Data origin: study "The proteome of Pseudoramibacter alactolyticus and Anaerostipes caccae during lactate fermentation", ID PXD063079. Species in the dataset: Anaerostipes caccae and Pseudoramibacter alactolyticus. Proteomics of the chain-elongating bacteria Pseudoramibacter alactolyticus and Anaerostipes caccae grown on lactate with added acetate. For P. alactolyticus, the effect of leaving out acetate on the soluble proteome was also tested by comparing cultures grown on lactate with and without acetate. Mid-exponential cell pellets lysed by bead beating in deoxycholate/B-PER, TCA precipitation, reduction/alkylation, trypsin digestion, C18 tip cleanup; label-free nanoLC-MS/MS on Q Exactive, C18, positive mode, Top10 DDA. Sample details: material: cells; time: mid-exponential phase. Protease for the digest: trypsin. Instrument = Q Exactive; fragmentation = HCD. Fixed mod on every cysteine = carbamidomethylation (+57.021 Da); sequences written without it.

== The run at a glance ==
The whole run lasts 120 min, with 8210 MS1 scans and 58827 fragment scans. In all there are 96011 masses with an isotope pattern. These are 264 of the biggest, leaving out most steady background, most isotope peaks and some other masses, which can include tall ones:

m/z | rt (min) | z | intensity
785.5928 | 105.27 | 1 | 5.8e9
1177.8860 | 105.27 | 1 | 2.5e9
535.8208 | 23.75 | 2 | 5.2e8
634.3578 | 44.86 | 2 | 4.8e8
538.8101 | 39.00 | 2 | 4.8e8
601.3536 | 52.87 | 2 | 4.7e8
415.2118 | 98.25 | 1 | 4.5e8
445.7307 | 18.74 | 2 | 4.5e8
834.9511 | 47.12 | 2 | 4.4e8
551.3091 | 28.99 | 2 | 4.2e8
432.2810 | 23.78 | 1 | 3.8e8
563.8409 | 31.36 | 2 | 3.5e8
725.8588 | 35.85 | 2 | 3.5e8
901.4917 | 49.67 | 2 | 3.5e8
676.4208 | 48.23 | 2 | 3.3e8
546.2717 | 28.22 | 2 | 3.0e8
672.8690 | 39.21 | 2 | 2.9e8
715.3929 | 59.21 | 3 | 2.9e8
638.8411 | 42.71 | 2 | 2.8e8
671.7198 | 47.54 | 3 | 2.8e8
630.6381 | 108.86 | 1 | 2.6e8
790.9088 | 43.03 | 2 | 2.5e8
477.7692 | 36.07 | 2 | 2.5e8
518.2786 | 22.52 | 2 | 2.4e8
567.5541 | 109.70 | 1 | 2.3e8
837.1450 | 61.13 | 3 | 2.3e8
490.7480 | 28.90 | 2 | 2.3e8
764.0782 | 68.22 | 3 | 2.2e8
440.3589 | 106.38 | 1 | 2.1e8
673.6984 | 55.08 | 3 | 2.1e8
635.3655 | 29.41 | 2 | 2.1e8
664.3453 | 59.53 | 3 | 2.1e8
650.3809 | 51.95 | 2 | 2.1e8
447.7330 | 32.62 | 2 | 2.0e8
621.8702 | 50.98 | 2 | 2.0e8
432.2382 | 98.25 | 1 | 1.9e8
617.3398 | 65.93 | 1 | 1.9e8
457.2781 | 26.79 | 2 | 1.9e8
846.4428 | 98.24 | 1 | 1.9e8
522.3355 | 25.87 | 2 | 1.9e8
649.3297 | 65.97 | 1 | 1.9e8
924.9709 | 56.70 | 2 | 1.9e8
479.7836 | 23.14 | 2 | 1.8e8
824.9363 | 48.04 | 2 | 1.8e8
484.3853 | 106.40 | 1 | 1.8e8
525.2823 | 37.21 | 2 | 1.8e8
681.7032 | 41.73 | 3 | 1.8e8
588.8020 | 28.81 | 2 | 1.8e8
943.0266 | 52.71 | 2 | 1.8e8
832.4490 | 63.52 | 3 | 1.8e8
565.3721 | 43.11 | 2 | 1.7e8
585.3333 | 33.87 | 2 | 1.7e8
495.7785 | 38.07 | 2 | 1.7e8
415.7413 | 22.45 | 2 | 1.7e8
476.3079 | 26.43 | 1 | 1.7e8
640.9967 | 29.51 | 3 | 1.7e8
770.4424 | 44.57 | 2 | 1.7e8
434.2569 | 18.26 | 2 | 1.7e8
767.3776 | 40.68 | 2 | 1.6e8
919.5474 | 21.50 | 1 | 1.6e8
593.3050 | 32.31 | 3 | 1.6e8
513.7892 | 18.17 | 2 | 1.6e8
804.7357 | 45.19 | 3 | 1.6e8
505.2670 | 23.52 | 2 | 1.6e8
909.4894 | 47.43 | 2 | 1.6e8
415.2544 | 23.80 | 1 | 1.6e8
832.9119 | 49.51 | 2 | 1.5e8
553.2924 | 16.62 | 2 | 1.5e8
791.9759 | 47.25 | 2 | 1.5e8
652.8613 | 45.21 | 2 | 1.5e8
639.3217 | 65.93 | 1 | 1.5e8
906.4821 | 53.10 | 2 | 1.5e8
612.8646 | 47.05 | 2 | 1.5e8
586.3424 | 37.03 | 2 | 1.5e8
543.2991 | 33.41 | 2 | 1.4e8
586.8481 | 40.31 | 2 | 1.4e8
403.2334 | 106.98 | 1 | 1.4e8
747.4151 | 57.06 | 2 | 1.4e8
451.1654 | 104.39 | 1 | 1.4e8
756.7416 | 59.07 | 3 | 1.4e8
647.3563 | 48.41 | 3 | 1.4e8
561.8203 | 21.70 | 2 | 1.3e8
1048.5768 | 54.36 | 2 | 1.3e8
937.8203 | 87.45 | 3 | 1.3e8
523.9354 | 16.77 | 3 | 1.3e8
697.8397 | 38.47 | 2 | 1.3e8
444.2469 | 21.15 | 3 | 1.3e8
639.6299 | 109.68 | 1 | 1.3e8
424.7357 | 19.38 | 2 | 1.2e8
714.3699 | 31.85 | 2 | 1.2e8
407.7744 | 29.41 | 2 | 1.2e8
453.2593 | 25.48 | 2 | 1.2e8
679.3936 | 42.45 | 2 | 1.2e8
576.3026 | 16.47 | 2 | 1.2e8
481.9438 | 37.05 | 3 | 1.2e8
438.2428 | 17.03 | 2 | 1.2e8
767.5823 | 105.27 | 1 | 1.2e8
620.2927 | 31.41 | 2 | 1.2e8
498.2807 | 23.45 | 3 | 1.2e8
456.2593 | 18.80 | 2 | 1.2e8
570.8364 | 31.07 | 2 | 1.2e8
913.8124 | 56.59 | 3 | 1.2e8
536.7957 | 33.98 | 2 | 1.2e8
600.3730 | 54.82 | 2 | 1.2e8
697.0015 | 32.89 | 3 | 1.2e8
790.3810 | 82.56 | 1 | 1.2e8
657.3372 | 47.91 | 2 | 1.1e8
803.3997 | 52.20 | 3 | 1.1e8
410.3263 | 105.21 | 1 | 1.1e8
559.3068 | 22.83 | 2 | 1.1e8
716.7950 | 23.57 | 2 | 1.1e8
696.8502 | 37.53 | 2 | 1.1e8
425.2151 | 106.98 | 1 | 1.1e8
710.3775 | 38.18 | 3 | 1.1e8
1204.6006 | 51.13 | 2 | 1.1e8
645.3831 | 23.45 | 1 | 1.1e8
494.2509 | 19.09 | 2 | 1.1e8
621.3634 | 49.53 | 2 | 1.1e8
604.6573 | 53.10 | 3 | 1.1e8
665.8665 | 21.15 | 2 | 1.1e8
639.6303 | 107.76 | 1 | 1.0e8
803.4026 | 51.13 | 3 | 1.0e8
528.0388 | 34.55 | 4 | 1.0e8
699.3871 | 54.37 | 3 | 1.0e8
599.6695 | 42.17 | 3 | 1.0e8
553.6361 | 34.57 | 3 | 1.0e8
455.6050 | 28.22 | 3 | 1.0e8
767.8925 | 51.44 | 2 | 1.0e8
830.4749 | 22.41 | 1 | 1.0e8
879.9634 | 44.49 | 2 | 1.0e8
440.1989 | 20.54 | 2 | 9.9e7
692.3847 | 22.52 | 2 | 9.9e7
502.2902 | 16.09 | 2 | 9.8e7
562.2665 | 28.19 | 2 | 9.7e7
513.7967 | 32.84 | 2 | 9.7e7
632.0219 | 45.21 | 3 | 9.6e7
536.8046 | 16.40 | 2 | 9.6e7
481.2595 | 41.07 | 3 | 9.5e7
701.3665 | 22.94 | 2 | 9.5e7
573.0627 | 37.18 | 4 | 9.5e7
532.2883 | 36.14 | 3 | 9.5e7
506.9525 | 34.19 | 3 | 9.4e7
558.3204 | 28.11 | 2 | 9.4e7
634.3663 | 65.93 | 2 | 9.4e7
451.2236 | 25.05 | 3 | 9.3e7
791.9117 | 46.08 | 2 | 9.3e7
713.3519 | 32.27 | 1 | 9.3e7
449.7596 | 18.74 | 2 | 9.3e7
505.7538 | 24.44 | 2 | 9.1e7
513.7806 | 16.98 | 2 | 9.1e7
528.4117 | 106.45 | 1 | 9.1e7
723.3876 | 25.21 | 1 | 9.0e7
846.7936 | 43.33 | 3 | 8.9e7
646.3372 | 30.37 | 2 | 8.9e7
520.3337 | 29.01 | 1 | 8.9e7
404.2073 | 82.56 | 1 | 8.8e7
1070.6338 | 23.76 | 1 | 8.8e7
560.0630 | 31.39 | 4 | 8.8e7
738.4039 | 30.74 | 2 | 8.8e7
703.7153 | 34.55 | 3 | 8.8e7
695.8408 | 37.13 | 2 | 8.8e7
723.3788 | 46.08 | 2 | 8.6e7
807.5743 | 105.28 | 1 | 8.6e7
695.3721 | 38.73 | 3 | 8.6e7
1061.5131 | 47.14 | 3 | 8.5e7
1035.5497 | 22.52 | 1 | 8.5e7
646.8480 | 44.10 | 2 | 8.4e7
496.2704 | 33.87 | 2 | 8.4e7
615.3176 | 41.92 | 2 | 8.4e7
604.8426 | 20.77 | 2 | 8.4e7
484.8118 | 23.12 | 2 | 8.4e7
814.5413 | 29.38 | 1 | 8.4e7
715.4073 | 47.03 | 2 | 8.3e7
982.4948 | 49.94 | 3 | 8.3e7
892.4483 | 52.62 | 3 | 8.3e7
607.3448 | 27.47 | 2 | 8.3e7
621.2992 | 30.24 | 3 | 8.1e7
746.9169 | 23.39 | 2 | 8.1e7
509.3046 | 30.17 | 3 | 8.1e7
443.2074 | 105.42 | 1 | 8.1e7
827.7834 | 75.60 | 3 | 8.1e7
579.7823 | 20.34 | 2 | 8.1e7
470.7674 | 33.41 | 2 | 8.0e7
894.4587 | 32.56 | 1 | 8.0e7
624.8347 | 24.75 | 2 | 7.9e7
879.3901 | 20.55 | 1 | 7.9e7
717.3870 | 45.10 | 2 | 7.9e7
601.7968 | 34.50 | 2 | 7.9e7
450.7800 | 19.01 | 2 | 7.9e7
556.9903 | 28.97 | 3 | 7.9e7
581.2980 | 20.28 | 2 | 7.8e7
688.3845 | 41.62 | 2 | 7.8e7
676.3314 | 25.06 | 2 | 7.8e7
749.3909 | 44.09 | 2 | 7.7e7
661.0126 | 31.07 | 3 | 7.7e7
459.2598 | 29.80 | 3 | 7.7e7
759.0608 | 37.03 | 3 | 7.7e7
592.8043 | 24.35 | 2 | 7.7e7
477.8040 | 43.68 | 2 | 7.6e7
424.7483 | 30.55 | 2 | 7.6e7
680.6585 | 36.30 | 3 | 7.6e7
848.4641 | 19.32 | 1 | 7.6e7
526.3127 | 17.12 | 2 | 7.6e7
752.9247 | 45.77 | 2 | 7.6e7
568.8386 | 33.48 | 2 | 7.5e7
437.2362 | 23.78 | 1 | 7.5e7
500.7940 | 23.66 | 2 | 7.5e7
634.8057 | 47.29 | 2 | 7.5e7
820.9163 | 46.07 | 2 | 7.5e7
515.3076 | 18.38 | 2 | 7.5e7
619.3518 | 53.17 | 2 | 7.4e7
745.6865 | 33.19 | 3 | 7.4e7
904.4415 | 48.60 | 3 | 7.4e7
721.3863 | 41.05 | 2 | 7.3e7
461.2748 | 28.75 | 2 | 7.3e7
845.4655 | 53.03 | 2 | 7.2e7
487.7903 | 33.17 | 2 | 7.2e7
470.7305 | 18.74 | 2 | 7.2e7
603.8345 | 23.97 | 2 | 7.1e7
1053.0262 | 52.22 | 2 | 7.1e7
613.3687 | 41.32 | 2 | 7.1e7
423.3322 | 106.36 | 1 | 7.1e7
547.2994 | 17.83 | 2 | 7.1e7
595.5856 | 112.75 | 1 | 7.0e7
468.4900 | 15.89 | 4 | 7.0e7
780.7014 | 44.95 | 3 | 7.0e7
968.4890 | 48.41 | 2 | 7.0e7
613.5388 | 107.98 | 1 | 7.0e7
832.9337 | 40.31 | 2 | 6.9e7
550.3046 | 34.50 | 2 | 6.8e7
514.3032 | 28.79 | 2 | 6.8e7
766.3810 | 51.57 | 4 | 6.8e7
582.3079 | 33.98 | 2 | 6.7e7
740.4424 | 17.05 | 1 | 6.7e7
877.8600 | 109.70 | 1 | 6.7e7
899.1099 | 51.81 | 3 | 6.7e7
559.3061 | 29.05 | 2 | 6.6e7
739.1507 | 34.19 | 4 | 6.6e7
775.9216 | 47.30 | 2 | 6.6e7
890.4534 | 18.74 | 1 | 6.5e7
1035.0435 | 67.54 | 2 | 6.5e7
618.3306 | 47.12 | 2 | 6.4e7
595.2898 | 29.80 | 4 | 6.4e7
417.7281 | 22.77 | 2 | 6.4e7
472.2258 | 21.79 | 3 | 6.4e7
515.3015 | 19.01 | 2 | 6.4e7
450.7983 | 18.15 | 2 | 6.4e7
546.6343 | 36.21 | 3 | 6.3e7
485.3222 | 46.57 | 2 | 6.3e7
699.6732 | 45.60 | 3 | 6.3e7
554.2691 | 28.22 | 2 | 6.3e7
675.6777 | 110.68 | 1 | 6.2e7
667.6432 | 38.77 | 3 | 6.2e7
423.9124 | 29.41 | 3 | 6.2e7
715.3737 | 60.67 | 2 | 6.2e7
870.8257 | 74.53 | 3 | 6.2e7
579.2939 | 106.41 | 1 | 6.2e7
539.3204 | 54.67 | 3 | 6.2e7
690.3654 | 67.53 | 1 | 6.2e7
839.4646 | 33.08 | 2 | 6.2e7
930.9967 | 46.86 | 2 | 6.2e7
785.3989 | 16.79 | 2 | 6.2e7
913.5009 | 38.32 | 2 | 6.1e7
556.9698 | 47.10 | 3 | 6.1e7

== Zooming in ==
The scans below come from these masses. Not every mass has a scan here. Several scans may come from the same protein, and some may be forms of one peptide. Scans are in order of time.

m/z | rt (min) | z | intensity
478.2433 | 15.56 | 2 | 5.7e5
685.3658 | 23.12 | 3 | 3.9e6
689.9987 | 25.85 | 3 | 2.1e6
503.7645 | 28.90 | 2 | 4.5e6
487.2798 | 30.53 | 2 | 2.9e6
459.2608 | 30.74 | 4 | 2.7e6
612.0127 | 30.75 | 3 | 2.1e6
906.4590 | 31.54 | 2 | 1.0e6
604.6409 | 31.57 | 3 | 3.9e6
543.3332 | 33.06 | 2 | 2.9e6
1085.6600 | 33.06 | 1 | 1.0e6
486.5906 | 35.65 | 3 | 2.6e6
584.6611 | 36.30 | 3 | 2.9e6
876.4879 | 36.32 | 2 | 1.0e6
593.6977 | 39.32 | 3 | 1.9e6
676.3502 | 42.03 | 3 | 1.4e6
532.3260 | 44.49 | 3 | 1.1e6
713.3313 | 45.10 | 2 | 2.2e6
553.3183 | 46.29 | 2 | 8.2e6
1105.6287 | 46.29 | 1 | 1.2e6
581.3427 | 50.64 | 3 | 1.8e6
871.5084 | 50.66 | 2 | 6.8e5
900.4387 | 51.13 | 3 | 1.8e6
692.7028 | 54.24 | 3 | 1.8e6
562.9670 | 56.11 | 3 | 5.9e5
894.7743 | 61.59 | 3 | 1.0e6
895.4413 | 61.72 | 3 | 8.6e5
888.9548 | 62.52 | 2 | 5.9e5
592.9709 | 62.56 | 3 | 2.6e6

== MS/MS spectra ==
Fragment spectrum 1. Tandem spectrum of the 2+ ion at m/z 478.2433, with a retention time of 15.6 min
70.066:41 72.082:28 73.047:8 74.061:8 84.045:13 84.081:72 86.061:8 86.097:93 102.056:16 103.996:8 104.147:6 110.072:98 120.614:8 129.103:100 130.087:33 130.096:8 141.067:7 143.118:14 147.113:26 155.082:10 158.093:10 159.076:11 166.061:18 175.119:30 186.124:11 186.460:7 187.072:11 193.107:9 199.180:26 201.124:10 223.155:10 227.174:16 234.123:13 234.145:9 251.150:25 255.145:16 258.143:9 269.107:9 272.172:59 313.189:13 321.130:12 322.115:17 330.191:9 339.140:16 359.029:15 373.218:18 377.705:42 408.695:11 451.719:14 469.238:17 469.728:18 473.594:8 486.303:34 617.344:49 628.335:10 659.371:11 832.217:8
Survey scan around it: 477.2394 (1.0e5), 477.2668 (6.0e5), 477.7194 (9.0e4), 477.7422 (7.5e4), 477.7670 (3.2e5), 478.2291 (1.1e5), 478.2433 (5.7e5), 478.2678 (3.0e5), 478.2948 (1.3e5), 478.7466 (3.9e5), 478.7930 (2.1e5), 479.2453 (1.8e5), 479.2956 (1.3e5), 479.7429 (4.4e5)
Ranked matches:
1. SNHMITPR | very strong
From: DNA-directed RNA polymerase subunit beta' (rpoC, B0MHE6, Anaerostipes caccae)
Fragment matches: 70.066 is immonium P; 74.061 is immonium T; 86.097 is immonium L/I; 110.072 is immonium H; 158.093 is y1-NH3; 175.119 is y1; 255.145 is y2-NH3; 269.107 is internal HM; 272.172 is y2; 321.130 is b3-H2O; 322.115 is b3-NH3; 339.140 is b3; 373.218 is y3; 377.705 is y6^2; 469.238 is prec-H2O^2; 469.728 is prec-NH3^2; 486.303 is y4; 617.344 is y5

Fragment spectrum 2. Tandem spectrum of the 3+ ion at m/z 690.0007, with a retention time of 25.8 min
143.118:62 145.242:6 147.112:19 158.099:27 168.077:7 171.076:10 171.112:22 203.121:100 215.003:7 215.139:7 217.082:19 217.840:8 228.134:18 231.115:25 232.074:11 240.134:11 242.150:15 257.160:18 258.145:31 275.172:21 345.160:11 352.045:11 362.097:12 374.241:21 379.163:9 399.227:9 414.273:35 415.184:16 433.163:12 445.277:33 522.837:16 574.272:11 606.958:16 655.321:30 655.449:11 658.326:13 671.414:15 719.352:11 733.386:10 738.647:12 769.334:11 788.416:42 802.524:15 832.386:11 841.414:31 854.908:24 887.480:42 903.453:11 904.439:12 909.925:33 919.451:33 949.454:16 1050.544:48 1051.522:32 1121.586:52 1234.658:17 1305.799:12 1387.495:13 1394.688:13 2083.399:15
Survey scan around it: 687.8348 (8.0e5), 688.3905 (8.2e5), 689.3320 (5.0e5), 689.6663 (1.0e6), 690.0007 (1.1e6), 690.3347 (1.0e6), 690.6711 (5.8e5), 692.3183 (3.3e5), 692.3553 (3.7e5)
Ranked matches:
1. AVTDSEACIAYSEEKPGIK | very strong
From: Tryptophan--tRNA ligase (trpS, B0MA28, Anaerostipes caccae)
Fragment matches: 143.118 is a2; 147.112 is y1; 171.112 is b2; 345.160 is internal ACI; 414.273 is y4; 671.414 is y6; 733.386 is y13^2; 841.414 is y15^2; 887.480 is y8; 949.454 is y17^2; 1050.544 is y9; 1121.586 is y10; 1234.658 is y11; 1394.688 is y12

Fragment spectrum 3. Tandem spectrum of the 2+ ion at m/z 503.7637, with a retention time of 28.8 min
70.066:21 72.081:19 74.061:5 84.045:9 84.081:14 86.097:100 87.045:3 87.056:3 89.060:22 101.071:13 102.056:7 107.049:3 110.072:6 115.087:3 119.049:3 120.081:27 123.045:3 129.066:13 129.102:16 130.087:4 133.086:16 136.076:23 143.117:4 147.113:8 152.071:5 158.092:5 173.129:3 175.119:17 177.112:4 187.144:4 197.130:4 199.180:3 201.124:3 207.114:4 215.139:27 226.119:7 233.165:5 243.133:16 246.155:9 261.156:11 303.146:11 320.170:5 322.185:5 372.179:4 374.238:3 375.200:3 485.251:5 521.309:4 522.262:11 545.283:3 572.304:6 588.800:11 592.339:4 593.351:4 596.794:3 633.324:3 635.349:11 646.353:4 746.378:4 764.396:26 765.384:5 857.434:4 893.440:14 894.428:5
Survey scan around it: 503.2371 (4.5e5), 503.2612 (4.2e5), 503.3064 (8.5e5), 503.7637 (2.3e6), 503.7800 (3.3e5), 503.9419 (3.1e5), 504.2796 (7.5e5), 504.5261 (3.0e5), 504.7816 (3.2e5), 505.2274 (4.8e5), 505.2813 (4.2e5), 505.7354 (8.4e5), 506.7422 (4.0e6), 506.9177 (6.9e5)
Ranked matches:
1. IEELFEAR | very strong
From: DNA-directed RNA polymerase subunit beta' (rpoC, B0MHE6, Anaerostipes caccae)
Fragment matches: 84.045 is immonium E-H2O; 86.097 is immonium L/I; 102.056 is immonium E; 120.081 is immonium F; 158.092 is y1-NH3; 175.119 is y1; 215.139 is a2; 243.133 is b2; 246.155 is y2; 372.179 is b3; 375.200 is y3; 485.251 is b4; 522.262 is y4; 635.349 is y5; 746.378 is y6-H2O; 764.396 is y6; 893.440 is y7

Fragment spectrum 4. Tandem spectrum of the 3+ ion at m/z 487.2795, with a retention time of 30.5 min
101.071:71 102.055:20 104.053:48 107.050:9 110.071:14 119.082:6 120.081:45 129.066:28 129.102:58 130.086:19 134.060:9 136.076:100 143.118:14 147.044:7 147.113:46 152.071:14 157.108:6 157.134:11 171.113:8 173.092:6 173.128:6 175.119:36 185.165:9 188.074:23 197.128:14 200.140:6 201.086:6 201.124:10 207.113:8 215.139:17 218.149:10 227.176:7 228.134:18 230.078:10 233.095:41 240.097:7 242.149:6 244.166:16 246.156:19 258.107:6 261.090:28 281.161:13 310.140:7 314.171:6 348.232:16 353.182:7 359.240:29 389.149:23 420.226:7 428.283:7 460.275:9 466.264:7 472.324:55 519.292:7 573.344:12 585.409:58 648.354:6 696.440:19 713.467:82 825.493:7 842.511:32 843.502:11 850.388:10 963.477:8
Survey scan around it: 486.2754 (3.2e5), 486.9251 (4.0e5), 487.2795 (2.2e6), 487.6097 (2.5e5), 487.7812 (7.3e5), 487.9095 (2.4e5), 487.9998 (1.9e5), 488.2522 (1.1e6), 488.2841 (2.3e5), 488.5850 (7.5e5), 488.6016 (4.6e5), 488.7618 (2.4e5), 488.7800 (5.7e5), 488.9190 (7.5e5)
Ranked matches: no reliable match

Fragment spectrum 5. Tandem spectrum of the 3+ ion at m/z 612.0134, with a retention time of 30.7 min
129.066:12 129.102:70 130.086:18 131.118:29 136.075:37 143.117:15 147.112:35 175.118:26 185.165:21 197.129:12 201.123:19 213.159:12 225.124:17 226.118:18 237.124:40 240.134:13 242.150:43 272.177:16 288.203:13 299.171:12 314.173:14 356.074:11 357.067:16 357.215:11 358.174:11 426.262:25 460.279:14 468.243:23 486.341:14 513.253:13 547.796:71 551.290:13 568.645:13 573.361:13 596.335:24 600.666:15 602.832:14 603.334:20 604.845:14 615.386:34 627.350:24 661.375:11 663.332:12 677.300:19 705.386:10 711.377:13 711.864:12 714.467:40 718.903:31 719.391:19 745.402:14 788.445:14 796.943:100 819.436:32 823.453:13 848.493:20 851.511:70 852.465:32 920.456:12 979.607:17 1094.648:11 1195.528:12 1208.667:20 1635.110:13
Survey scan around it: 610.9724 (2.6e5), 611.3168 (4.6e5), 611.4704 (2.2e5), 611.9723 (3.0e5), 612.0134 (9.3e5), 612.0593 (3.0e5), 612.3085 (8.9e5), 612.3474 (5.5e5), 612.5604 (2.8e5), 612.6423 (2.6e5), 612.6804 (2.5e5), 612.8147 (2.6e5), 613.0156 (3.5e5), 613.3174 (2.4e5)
Ranked matches:
1. LQGVDINDKHVEVIVR | very strong
From: DNA-directed RNA polymerase subunit beta' (rpoC, B0MHE6, Anaerostipes caccae)
Fragment matches: 175.118 is y1; 225.124 is b2-NH3; 242.150 is b2; 299.171 is b3; 358.174 is internal NDK; 426.262 is y7^2; 486.341 is y4; 596.335 is y10-NH3^2; 604.845 is y10^2; 615.386 is y5; 661.375 is y11^2; 718.903 is y12^2; 796.943 is y14^2; 851.511 is y7; 852.465 is y15-NH3^2; 979.607 is y8; 1094.648 is y9; 1208.667 is y10

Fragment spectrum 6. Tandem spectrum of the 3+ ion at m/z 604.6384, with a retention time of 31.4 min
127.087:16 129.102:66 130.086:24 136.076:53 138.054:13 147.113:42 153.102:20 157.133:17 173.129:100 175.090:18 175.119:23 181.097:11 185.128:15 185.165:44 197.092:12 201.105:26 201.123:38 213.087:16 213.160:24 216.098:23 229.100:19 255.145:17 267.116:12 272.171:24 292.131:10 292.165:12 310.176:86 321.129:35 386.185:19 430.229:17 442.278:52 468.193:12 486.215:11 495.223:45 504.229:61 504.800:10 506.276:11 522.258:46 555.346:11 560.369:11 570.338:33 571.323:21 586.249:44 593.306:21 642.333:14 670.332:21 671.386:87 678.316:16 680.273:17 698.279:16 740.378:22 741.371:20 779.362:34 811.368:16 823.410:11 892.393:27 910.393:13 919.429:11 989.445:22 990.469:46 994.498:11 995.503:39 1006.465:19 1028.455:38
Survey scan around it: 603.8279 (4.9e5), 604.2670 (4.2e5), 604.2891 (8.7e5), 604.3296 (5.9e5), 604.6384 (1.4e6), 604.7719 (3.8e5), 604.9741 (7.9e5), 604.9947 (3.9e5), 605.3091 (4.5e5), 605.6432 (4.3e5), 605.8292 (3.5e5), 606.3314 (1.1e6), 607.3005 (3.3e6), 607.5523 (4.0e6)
Ranked matches:
1. TFHAGGVAGDDITQGLPR | very strong
From: DNA-directed RNA polymerase subunit beta' (rpoC, B0MHE6, Anaerostipes caccae)
Fragment matches: 175.119 is y1; 255.145 is y2-NH3; 272.171 is y2; 386.185 is b3; 442.278 is y4; 570.338 is y5; 642.333 is a7; 670.332 is b7; 671.386 is y6; 741.371 is b8; 1028.455 is b11

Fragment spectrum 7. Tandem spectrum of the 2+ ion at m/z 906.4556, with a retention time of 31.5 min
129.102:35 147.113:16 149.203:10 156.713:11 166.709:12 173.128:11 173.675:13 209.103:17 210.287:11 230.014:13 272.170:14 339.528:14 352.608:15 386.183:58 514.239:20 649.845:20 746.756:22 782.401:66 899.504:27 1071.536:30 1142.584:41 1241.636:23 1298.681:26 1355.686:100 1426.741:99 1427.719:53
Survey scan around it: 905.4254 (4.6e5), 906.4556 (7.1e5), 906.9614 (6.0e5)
Ranked matches:
1. TFHAGGVAGDDITQGLPR | very strong
From: DNA-directed RNA polymerase subunit beta' (rpoC, B0MHE6, Anaerostipes caccae)
Fragment matches: 209.103 is internal HA; 272.170 is y2; 386.183 is b3; 514.239 is b5; 649.845 is y13^2; 782.401 is y16^2; 899.504 is y8; 1071.536 is y10; 1142.584 is y11; 1241.636 is y12; 1298.681 is y13; 1355.686 is y14; 1426.741 is y15

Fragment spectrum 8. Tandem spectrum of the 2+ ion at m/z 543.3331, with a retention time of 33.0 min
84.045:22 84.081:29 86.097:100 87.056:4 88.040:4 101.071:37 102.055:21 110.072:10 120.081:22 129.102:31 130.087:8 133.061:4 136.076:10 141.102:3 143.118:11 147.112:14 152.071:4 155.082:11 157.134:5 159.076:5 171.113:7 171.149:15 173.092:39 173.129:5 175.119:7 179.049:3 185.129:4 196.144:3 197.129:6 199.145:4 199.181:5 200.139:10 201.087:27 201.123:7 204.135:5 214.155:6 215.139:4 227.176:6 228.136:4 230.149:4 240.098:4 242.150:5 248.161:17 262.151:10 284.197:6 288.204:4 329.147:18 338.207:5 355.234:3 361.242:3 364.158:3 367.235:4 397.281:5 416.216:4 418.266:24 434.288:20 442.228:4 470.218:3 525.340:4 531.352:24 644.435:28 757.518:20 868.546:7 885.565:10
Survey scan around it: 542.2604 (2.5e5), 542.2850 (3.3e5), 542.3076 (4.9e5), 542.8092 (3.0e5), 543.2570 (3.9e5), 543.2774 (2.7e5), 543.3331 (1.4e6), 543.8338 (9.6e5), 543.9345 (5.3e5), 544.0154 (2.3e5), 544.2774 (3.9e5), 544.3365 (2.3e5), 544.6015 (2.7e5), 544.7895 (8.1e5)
Ranked matches:
1. AEQIILGITK | very strong
From: DNA-directed RNA polymerase subunit beta' (rpoC, B0MHE6, Anaerostipes caccae)
Fragment matches: 84.045 is immonium E-H2O; 84.081 is immonium K-NH3; 86.097 is immonium L/I; 101.071 is immonium Q; 102.055 is immonium E; 129.102 is y1-H2O; 130.087 is y1-NH3; 143.118 is internal LG-CO; 147.112 is y1; 171.113 is internal LG; 173.092 is a2; 197.129 is internal IT-H2O; 199.181 is internal II-CO; 201.087 is b2; 214.155 is internal QI-CO; 215.139 is internal IT; 227.176 is internal II; 230.149 is y2-H2O; 242.150 is internal QI; 248.161 is y2; 284.197 is internal ILG; 329.147 is b3; 355.234 is internal QII; 361.242 is y3; 397.281 is internal IILG; 418.266 is y4; 434.288 is y8-H2O^2; 442.228 is b4; 531.352 is y5; 644.435 is y6; 757.518 is y7; 868.546 is y8-NH3; 885.565 is y8

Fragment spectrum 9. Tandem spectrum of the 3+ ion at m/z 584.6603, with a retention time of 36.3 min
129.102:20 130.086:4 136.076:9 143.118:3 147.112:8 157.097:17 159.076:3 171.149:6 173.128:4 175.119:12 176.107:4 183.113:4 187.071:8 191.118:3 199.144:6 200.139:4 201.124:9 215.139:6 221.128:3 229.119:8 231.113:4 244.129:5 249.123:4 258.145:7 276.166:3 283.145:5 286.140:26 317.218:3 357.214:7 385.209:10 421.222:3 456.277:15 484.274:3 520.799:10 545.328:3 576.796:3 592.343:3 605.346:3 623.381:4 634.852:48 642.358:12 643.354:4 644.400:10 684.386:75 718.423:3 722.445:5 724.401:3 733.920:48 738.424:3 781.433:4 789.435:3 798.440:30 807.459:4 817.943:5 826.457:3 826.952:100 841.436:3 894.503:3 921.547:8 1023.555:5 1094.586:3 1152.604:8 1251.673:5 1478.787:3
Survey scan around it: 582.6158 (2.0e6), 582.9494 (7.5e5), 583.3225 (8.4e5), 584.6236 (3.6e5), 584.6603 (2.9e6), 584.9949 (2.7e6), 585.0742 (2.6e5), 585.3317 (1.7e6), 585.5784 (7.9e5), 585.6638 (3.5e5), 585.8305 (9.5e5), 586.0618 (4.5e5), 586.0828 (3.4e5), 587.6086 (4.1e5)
Ranked matches:
1. VGEVVVEELRPIQER | very strong
From: Tryptophan--tRNA ligase (trpS, B0MA28, Anaerostipes caccae)
Fragment matches: 129.102 is a2; 157.097 is b2; 159.076 is internal GE-CO; 171.149 is internal VV-CO; 175.119 is y1; 187.071 is internal GE; 199.144 is internal VV; 201.124 is internal EV-CO; 229.119 is internal EV; 258.145 is a3; 286.140 is b3; 357.214 is a4; 385.209 is b4; 456.277 is y7^2; 484.274 is b5; 520.799 is y8^2; 634.852 is y10^2; 642.358 is y5; 684.386 is y11^2; 733.920 is y12^2; 781.433 is y6-NH3; 789.435 is b14^2; 798.440 is y13^2; 817.943 is y14-H2O^2; 826.952 is y14^2; 841.436 is b8; 1023.555 is y8-NH3; 1152.604 is y9-NH3; 1251.673 is y10-NH3

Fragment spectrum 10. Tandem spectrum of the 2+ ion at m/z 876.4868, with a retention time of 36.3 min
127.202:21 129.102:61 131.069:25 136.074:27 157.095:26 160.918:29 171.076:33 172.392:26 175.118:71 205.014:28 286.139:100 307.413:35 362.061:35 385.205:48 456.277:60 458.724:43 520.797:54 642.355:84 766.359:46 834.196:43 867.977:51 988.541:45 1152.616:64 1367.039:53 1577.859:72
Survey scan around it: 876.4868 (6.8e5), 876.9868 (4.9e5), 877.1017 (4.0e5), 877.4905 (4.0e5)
Same neutral mass as scan 9, in a different charge state and at about the same time. The peaks in common include scan 9's b2, b3, b4, y1, y5, y7^2 and y8^2.
Ranked matches:
1. VGEVVVEELRPIQER | very strong
From: Tryptophan--tRNA ligase (trpS, B0MA28, Anaerostipes caccae)
Fragment matches: 129.102 is a2; 157.095 is b2; 175.118 is y1; 286.139 is b3; 385.205 is b4; 456.277 is y7^2; 520.797 is y8^2; 642.355 is y5; 867.977 is prec-NH3^2; 1152.616 is y9-NH3; 1577.859 is b14

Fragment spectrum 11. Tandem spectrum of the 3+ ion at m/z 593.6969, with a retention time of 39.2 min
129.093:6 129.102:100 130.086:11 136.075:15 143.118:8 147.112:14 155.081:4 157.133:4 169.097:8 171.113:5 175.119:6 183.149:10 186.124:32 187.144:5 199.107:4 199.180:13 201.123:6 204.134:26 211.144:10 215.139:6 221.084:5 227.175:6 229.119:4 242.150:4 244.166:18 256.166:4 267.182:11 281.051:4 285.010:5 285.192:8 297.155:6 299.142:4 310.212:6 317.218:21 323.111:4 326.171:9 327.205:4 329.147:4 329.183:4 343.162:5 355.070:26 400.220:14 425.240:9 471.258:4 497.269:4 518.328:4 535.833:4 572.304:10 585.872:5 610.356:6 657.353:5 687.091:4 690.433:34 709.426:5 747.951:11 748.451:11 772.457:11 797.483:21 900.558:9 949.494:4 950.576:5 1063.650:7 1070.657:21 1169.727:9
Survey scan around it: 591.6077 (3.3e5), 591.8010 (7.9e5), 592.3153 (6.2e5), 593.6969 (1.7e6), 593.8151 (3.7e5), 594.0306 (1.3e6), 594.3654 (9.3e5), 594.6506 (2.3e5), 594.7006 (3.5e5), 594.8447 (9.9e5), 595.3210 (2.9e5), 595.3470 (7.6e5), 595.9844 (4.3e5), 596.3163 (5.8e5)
Ranked matches:
1. GKVDPLVGLKENVILGK | very strong
From: DNA-directed RNA polymerase subunit beta' (rpoC, B0MHE6, Anaerostipes caccae)
Fragment matches: 129.102 is y1-H2O; 130.086 is y1-NH3; 143.118 is internal GL-CO; 147.112 is y1; 169.097 is b2-NH3; 171.113 is internal GL; 183.149 is internal PL-CO; 186.124 is b2; 199.180 is internal IL-CO; 204.134 is y2; 211.144 is internal PL; 227.175 is internal IL; 267.182 is b3-H2O; 285.192 is b3; 310.212 is internal PLV; 317.218 is y3; 326.171 is internal DPL; 327.205 is internal NVI; 343.162 is internal ENV; 400.220 is b4; 425.240 is internal VDPL; 471.258 is internal KENV; 497.269 is b5; 535.833 is y10^2; 610.356 is b6; 690.433 is y13^2; 709.426 is b7; 747.951 is y14^2; 748.451 is y14^2+i; 772.457 is y7; 797.483 is y15^2; 900.558 is y8; 1070.657 is y10; 1169.727 is y11

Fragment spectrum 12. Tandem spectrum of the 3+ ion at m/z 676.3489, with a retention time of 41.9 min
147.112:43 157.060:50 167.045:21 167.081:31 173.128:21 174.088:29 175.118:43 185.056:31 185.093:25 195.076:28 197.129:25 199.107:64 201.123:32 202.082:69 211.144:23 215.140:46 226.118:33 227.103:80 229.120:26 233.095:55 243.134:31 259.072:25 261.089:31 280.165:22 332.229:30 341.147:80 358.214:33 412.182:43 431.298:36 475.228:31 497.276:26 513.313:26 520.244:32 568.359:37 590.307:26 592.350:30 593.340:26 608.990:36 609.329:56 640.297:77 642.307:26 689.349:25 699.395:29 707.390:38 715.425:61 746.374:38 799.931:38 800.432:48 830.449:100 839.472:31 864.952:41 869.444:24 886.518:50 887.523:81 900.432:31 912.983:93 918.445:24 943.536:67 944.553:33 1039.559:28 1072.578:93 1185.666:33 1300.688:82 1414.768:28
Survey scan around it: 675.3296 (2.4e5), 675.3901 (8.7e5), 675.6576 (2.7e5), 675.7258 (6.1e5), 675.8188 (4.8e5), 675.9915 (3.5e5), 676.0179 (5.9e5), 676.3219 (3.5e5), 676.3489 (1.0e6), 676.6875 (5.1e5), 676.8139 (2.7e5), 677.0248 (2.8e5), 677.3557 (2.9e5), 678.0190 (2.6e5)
Ranked matches:
1. SNPENALDLEIDFHVGKK selected as M+1 | very strong
From: DNA-directed RNA polymerase subunit beta' (rpoC, B0MHE6, Anaerostipes caccae)
Fragment matches: 147.112 is y1; 174.088 is a2; 185.056 is b2-NH3; 202.082 is b2; 332.229 is y3; 341.147 is internal NPE; 358.214 is y6^2; 412.182 is internal PENA; 431.298 is y4; 568.359 is y5; 593.340 is y10^2; 608.990 is y16^3; 609.329 is y16^3+i; 640.297 is internal PENALD; 707.390 is y12^2; 715.425 is y6; 799.931 is y14^2; 800.432 is y14^2+i; 830.449 is y7; 912.983 is y16^2; 943.536 is y8; 1072.578 is y9; 1185.666 is y10; 1300.688 is y11

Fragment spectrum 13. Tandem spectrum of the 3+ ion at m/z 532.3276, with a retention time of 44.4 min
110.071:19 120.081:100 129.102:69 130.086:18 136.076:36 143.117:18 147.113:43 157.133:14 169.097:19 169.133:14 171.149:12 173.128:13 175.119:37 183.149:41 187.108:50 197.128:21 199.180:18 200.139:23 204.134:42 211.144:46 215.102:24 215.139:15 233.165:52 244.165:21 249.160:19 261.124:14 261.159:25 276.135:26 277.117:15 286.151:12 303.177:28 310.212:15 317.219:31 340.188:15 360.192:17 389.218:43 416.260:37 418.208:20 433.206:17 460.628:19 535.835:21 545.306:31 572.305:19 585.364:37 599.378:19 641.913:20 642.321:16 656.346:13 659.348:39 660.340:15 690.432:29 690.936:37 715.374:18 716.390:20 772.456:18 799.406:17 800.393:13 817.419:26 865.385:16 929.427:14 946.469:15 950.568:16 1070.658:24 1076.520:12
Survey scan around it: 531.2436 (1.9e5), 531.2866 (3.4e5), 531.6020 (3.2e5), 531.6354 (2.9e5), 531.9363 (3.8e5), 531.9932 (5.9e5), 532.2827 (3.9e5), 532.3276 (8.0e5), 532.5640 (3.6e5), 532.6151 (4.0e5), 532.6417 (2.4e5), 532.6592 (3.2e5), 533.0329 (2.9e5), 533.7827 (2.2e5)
Ranked matches:
1. VDPLVGLKENVILGK selected as M+1 | very strong
From: DNA-directed RNA polymerase subunit beta' (rpoC, B0MHE6, Anaerostipes caccae)
Fragment matches: 129.102 is y1-H2O; 130.086 is y1-NH3; 147.113 is y1; 187.108 is a2; 204.134 is y2; 215.102 is b2; 310.212 is internal PLV; 317.219 is y3; 460.628 is y13^3; 535.835 is y10^2; 585.364 is y11^2; 641.913 is y12^2; 690.432 is y13^2; 690.936 is y13^2+i; 772.456 is y7; 1070.658 is y10

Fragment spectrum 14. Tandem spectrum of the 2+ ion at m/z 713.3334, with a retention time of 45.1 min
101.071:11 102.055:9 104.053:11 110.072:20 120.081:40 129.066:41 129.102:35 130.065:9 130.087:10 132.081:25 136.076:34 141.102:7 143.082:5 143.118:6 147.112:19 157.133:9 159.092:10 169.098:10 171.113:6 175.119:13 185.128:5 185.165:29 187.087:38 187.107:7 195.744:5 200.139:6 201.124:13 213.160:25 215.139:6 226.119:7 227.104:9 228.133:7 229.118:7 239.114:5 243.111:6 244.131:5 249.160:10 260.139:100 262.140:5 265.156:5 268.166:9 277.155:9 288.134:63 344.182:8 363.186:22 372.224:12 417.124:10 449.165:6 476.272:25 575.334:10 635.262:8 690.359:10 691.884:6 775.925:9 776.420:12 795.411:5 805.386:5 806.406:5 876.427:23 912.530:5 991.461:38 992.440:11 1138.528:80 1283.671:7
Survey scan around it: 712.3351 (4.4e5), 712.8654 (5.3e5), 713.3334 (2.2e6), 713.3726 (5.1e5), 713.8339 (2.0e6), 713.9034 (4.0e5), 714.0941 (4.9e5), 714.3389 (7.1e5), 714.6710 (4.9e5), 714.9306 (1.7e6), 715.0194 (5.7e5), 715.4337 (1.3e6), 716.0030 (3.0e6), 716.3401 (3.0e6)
Ranked matches:
1. TWFDADDVLTDK | very strong
From: DNA-directed RNA polymerase subunit beta' (rpoC, B0MHE6, Anaerostipes caccae)
Fragment matches: 120.081 is immonium F; 129.102 is y1-H2O; 130.087 is y1-NH3; 147.112 is y1; 159.092 is immonium W; 185.165 is internal VL-CO; 213.160 is internal VL; 215.139 is internal LT; 244.131 is y2-H2O; 260.139 is a2; 262.140 is y2; 288.134 is b2; 363.186 is y3; 417.124 is internal DADD; 449.165 is internal FDAD; 476.272 is y4; 575.334 is y5; 690.359 is y6; 805.386 is y7; 876.427 is y8; 991.461 is y9; 1138.528 is y10

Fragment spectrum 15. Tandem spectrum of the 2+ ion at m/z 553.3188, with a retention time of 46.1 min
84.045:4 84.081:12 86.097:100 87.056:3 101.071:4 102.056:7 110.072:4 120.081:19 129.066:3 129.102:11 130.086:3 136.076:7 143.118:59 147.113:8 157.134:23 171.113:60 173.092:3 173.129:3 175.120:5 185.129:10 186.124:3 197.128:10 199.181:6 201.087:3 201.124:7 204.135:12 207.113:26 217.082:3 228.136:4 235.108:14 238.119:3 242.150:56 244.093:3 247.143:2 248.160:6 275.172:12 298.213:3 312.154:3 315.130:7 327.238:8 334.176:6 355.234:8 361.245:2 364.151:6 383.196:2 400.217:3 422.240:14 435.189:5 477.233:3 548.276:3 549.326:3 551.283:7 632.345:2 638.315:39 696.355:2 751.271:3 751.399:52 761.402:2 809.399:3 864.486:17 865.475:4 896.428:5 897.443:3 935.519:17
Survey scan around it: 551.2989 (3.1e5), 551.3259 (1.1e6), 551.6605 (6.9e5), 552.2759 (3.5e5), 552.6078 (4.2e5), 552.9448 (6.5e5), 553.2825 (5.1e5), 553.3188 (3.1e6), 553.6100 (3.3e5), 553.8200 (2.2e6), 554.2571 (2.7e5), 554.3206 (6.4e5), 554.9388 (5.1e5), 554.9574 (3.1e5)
Ranked matches:
1. GLAIISEFAGK | very strong
From: DNA-directed RNA polymerase subunit beta' (rpoC, B0MHE6, Anaerostipes caccae)
Fragment matches: 84.045 is immonium E-H2O; 84.081 is immonium K-NH3; 86.097 is immonium L/I; 101.071 is internal AG-CO; 102.056 is immonium E; 120.081 is immonium F; 129.066 is internal AG; 129.102 is y1-H2O; 130.086 is y1-NH3; 143.118 is a2; 147.113 is y1; 157.134 is internal LA-CO; 171.113 is b2; 173.129 is internal IS-CO; 185.129 is internal LA; 186.124 is y2-H2O; 201.124 is internal IS; 204.135 is y2; 217.082 is internal SE; 242.150 is b3; 275.172 is y3; 298.213 is internal LAI; 327.238 is a4; 355.234 is b4; 364.151 is internal SEF; 422.240 is y4; 435.189 is internal SEFA; 477.233 is internal ISEF; 551.283 is y5; 638.315 is y6; 751.399 is y7; 864.486 is y8; 935.519 is y9

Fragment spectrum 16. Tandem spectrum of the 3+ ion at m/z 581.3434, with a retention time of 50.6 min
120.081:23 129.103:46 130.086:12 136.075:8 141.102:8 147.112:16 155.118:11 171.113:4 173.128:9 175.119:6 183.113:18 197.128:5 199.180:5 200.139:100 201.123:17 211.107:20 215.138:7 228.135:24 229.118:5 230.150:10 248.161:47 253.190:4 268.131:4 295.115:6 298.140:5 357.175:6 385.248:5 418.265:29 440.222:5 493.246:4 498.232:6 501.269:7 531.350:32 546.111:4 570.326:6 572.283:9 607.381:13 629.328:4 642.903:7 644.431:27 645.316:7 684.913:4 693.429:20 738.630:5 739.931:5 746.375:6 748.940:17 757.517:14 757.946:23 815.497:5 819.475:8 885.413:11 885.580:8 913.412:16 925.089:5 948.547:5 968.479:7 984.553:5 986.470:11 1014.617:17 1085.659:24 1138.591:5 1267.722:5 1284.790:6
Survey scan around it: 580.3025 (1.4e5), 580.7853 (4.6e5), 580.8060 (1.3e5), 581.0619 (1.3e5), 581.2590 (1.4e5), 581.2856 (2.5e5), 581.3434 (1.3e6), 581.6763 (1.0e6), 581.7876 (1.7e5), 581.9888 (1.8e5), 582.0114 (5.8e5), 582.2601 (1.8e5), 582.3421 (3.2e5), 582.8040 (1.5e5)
Compared with scan 8, this peptide measures about 656.36 Da heavier. The peaks in common include scan 8's y1, y2, y4, y5, y6, y7 and y8.
Ranked matches:
1. NLETAKAEQIILGITK | very strong
From: DNA-directed RNA polymerase subunit beta' (rpoC, B0MHE6, Anaerostipes caccae)
Fragment matches: 129.103 is y1-H2O; 130.086 is y1-NH3; 147.112 is y1; 171.113 is internal LG; 197.128 is internal IT-H2O; 200.139 is a2; 201.123 is y4-NH3^2; 211.107 is b2-NH3; 215.138 is internal IT; 228.135 is b2; 230.150 is y2-H2O; 248.161 is y2; 357.175 is b3; 418.265 is y4; 493.246 is b9^2; 531.350 is y5; 607.381 is y11^2; 642.903 is y12^2; 644.431 is y6; 684.913 is y13-NH3^2; 693.429 is y13^2; 748.940 is y14-H2O^2; 757.517 is y7; 757.946 is y14^2; 885.580 is y8; 968.479 is b9-NH3; 1014.617 is y9; 1085.659 is y10; 1284.790 is y12

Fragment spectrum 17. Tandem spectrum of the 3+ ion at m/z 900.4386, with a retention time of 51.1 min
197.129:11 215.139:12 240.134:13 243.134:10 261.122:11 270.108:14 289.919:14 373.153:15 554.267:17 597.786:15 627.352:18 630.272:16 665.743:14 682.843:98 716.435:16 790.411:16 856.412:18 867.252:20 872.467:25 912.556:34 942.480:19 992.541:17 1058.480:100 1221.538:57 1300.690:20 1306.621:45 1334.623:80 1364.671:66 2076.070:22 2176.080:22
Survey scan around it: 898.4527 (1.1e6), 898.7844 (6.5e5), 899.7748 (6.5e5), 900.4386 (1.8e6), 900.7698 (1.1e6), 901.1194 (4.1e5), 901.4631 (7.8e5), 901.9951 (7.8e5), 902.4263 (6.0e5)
Ranked matches:
1. VRIEEGGDSDYLP(ox)GAMIDVLEFEK selected as M+1 | weak
2. VRIEEGGDSDYLPGAM(ox)IDVLEFEK selected as M+1 | very weak
The site of the modification is ambiguous.
From: DNA-directed RNA polymerase subunit beta' (rpoC, B0MHE6, Anaerostipes caccae)
Fragment matches, taking the likeliest candidate: 215.139 is internal IE-CO; 243.134 is internal IE; 373.153 is internal P(ox)GAM; 627.352 is b5; 682.843 is y12^2; 856.412 is b8; 992.541 is y8; 1058.480 is b10; 1221.538 is b11; 1306.621 is a12; 1334.623 is b12; 1364.671 is y12

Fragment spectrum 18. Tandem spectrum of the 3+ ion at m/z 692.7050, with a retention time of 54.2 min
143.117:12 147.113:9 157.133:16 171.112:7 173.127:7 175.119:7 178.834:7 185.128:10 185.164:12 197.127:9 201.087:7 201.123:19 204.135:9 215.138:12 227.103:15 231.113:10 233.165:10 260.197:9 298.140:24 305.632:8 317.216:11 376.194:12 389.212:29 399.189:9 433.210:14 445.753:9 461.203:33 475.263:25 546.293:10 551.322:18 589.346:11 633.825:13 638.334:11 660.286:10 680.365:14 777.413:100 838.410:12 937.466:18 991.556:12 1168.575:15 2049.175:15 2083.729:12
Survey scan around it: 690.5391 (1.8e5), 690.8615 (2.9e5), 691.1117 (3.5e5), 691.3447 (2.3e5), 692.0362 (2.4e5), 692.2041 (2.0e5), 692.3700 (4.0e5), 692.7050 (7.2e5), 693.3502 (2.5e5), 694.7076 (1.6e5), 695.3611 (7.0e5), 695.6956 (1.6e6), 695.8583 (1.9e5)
Ranked matches:
1. FNKIYGDVFTIPEAYIGK selected as M+1 | very strong
From: Tryptophan--tRNA ligase (trpS, B0MA28, Anaerostipes caccae)
Fragment matches: 143.117 is internal IG-CO; 147.113 is y1; 171.112 is internal IG; 197.127 is internal TI-H2O; 201.087 is internal EA; 204.135 is y2; 215.138 is internal TI; 227.103 is internal PE; 298.140 is internal PEA; 317.216 is y3; 389.212 is y7^2; 445.753 is y8^2; 461.203 is internal PEAY; 551.322 is y5; 680.365 is y6; 777.413 is y7; 838.410 is b7; 937.466 is b8; 991.556 is y9; 1168.575 is b10-NH3

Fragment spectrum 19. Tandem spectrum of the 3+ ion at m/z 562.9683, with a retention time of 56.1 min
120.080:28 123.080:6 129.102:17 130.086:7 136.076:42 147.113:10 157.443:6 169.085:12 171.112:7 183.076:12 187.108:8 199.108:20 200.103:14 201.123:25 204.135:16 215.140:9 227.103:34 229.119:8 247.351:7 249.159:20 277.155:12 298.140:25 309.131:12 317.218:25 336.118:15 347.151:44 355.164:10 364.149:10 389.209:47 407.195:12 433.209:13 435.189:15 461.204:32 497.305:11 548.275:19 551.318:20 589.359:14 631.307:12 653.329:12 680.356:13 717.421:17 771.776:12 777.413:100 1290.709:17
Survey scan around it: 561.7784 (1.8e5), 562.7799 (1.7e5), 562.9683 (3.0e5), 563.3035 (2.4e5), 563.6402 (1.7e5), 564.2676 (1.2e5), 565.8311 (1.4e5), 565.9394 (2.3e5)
Ranked matches:
1. IYGDVFTIPEAYIGK selected as M+1 | very strong
From: Tryptophan--tRNA ligase (trpS, B0MA28, Anaerostipes caccae)
Fragment matches: 120.080 is immonium F; 129.102 is y1-H2O; 130.086 is y1-NH3; 136.076 is immonium Y; 147.113 is y1; 171.112 is internal IG; 187.108 is y2-NH3; 199.108 is internal PE-CO; 204.135 is y2; 215.140 is internal TI; 227.103 is internal PE; 249.159 is a2; 277.155 is b2; 298.140 is internal PEA; 317.218 is y3; 336.118 is internal YGD; 364.149 is internal EAY; 389.209 is y7^2; 435.189 is internal YGDV; 461.204 is internal PEAY; 548.275 is b5; 551.318 is y5; 631.307 is internal PEAYIG; 680.356 is y6; 777.413 is y7

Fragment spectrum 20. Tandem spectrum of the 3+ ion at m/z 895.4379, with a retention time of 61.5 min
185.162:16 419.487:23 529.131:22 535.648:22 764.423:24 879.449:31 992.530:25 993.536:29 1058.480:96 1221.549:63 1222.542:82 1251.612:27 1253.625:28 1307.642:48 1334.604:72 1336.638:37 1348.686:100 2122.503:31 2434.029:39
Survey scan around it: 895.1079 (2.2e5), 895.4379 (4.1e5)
Ranked matches:
1. VRIEEGGDSDYLPGAMIDVLEFEK selected as M+2 | strong
From: DNA-directed RNA polymerase subunit beta' (rpoC, B0MHE6, Anaerostipes caccae)
Fragment matches: 764.423 is y6; 879.449 is y7; 992.530 is y8; 993.536 is y8+i; 1058.480 is b10; 1221.549 is b11; 1222.542 is b11+i; 1251.612 is y11; 1334.604 is b12; 1348.686 is y12

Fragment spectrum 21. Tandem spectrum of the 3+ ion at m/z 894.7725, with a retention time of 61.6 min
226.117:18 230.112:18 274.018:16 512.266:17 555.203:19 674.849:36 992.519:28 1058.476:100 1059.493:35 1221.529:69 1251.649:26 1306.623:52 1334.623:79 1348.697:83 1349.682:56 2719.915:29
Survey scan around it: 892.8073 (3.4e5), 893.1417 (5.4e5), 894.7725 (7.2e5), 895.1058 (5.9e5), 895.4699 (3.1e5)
Ranked matches:
1. VRIEEGGDSDYLPGAMIDVLEFEK | weak
From: DNA-directed RNA polymerase subunit beta' (rpoC, B0MHE6, Anaerostipes caccae), if the peptide is right
Fragment matches: 226.117 is internal PGA; 674.849 is y12^2; 992.519 is y8; 1058.476 is b10; 1221.529 is b11; 1251.649 is y11; 1306.623 is a12; 1334.623 is b12; 1348.697 is y12

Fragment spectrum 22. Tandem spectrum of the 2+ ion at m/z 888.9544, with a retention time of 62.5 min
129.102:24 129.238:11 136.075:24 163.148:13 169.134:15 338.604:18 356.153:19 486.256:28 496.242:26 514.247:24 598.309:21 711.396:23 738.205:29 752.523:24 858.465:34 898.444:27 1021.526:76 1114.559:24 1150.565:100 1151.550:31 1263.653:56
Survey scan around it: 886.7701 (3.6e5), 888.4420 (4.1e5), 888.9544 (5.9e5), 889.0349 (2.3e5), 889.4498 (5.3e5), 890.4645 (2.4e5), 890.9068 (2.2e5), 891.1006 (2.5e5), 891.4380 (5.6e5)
Ranked matches:
1. EGLDVLEYFISAHGAR | strong
From: DNA-directed RNA polymerase subunit beta' (rpoC, B0MHE6, Anaerostipes caccae)
Fragment matches: 136.075 is immonium Y; 486.256 is a5; 496.242 is b5-H2O; 514.247 is b5; 598.309 is y6; 711.396 is y7; 858.465 is y8; 1021.526 is y9; 1150.565 is y10; 1263.653 is y11

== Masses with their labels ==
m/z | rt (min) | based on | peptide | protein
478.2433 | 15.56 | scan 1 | SNHMITPR | rpoC
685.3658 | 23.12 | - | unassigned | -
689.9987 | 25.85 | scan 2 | AVTDSEACIAYSEEKPGIK | trpS
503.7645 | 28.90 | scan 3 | IEELFEAR | rpoC
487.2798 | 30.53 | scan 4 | unassigned | -
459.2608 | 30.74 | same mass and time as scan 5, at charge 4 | LQGVDINDKHVEVIVR | rpoC
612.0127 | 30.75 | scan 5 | LQGVDINDKHVEVIVR | rpoC
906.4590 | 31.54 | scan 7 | TFHAGGVAGDDITQGLPR | rpoC
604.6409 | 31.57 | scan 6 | TFHAGGVAGDDITQGLPR | rpoC
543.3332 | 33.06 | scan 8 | AEQIILGITK | rpoC
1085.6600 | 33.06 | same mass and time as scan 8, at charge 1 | AEQIILGITK | rpoC
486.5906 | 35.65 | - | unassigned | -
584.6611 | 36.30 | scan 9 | VGEVVVEELRPIQER | trpS
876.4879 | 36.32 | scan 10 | VGEVVVEELRPIQER | trpS
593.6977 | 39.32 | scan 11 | GKVDPLVGLKENVILGK | rpoC
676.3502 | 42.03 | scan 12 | SNPENALDLEIDFHVGKK selected as M+1 | rpoC
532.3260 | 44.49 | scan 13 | VDPLVGLKENVILGK selected as M+1 | rpoC
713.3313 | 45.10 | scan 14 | TWFDADDVLTDK | rpoC
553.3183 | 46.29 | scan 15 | GLAIISEFAGK | rpoC
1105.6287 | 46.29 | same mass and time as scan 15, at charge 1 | GLAIISEFAGK | rpoC
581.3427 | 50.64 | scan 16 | NLETAKAEQIILGITK | rpoC
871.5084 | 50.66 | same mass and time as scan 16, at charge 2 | NLETAKAEQIILGITK | rpoC
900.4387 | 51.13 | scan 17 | VRIEEGGDSDYLP(ox)GAMIDVLEFEK selected as M+1 (site uncertain) | rpoC
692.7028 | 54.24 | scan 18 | FNKIYGDVFTIPEAYIGK selected as M+1 | trpS
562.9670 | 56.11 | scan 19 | IYGDVFTIPEAYIGK selected as M+1 | trpS
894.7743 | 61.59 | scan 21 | VRIEEGGDSDYLPGAMIDVLEFEK (uncertain) | rpoC, if the peptide is right
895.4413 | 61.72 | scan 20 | VRIEEGGDSDYLPGAMIDVLEFEK selected as M+2 | rpoC
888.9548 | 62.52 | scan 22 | EGLDVLEYFISAHGAR | rpoC
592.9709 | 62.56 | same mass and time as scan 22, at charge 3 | EGLDVLEYFISAHGAR | rpoC

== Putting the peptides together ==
- Scans 1, 3, 5, 6, 7, 8, 11, 12, 13, 14, 15, 16, 17, 20 and 22: 13 peptides of DNA-directed RNA polymerase subunit beta' (rpoC, B0MHE6, Anaerostipes caccae). These scans cover residues 586-603, 689-700, 754-769, 854-861, 928-953, 957-967, 1047-1062, 1068-1091, 1100-1115 and 1143-1159 of its 1191 residues. Scan 21 may belong here too.
- Scans 2, 9, 10, 18 and 19: 4 peptides of Tryptophan--tRNA ligase (trpS, B0MA28, Anaerostipes caccae). These scans cover residues 181-198, 240-258 and 291-305 of its 349 residues.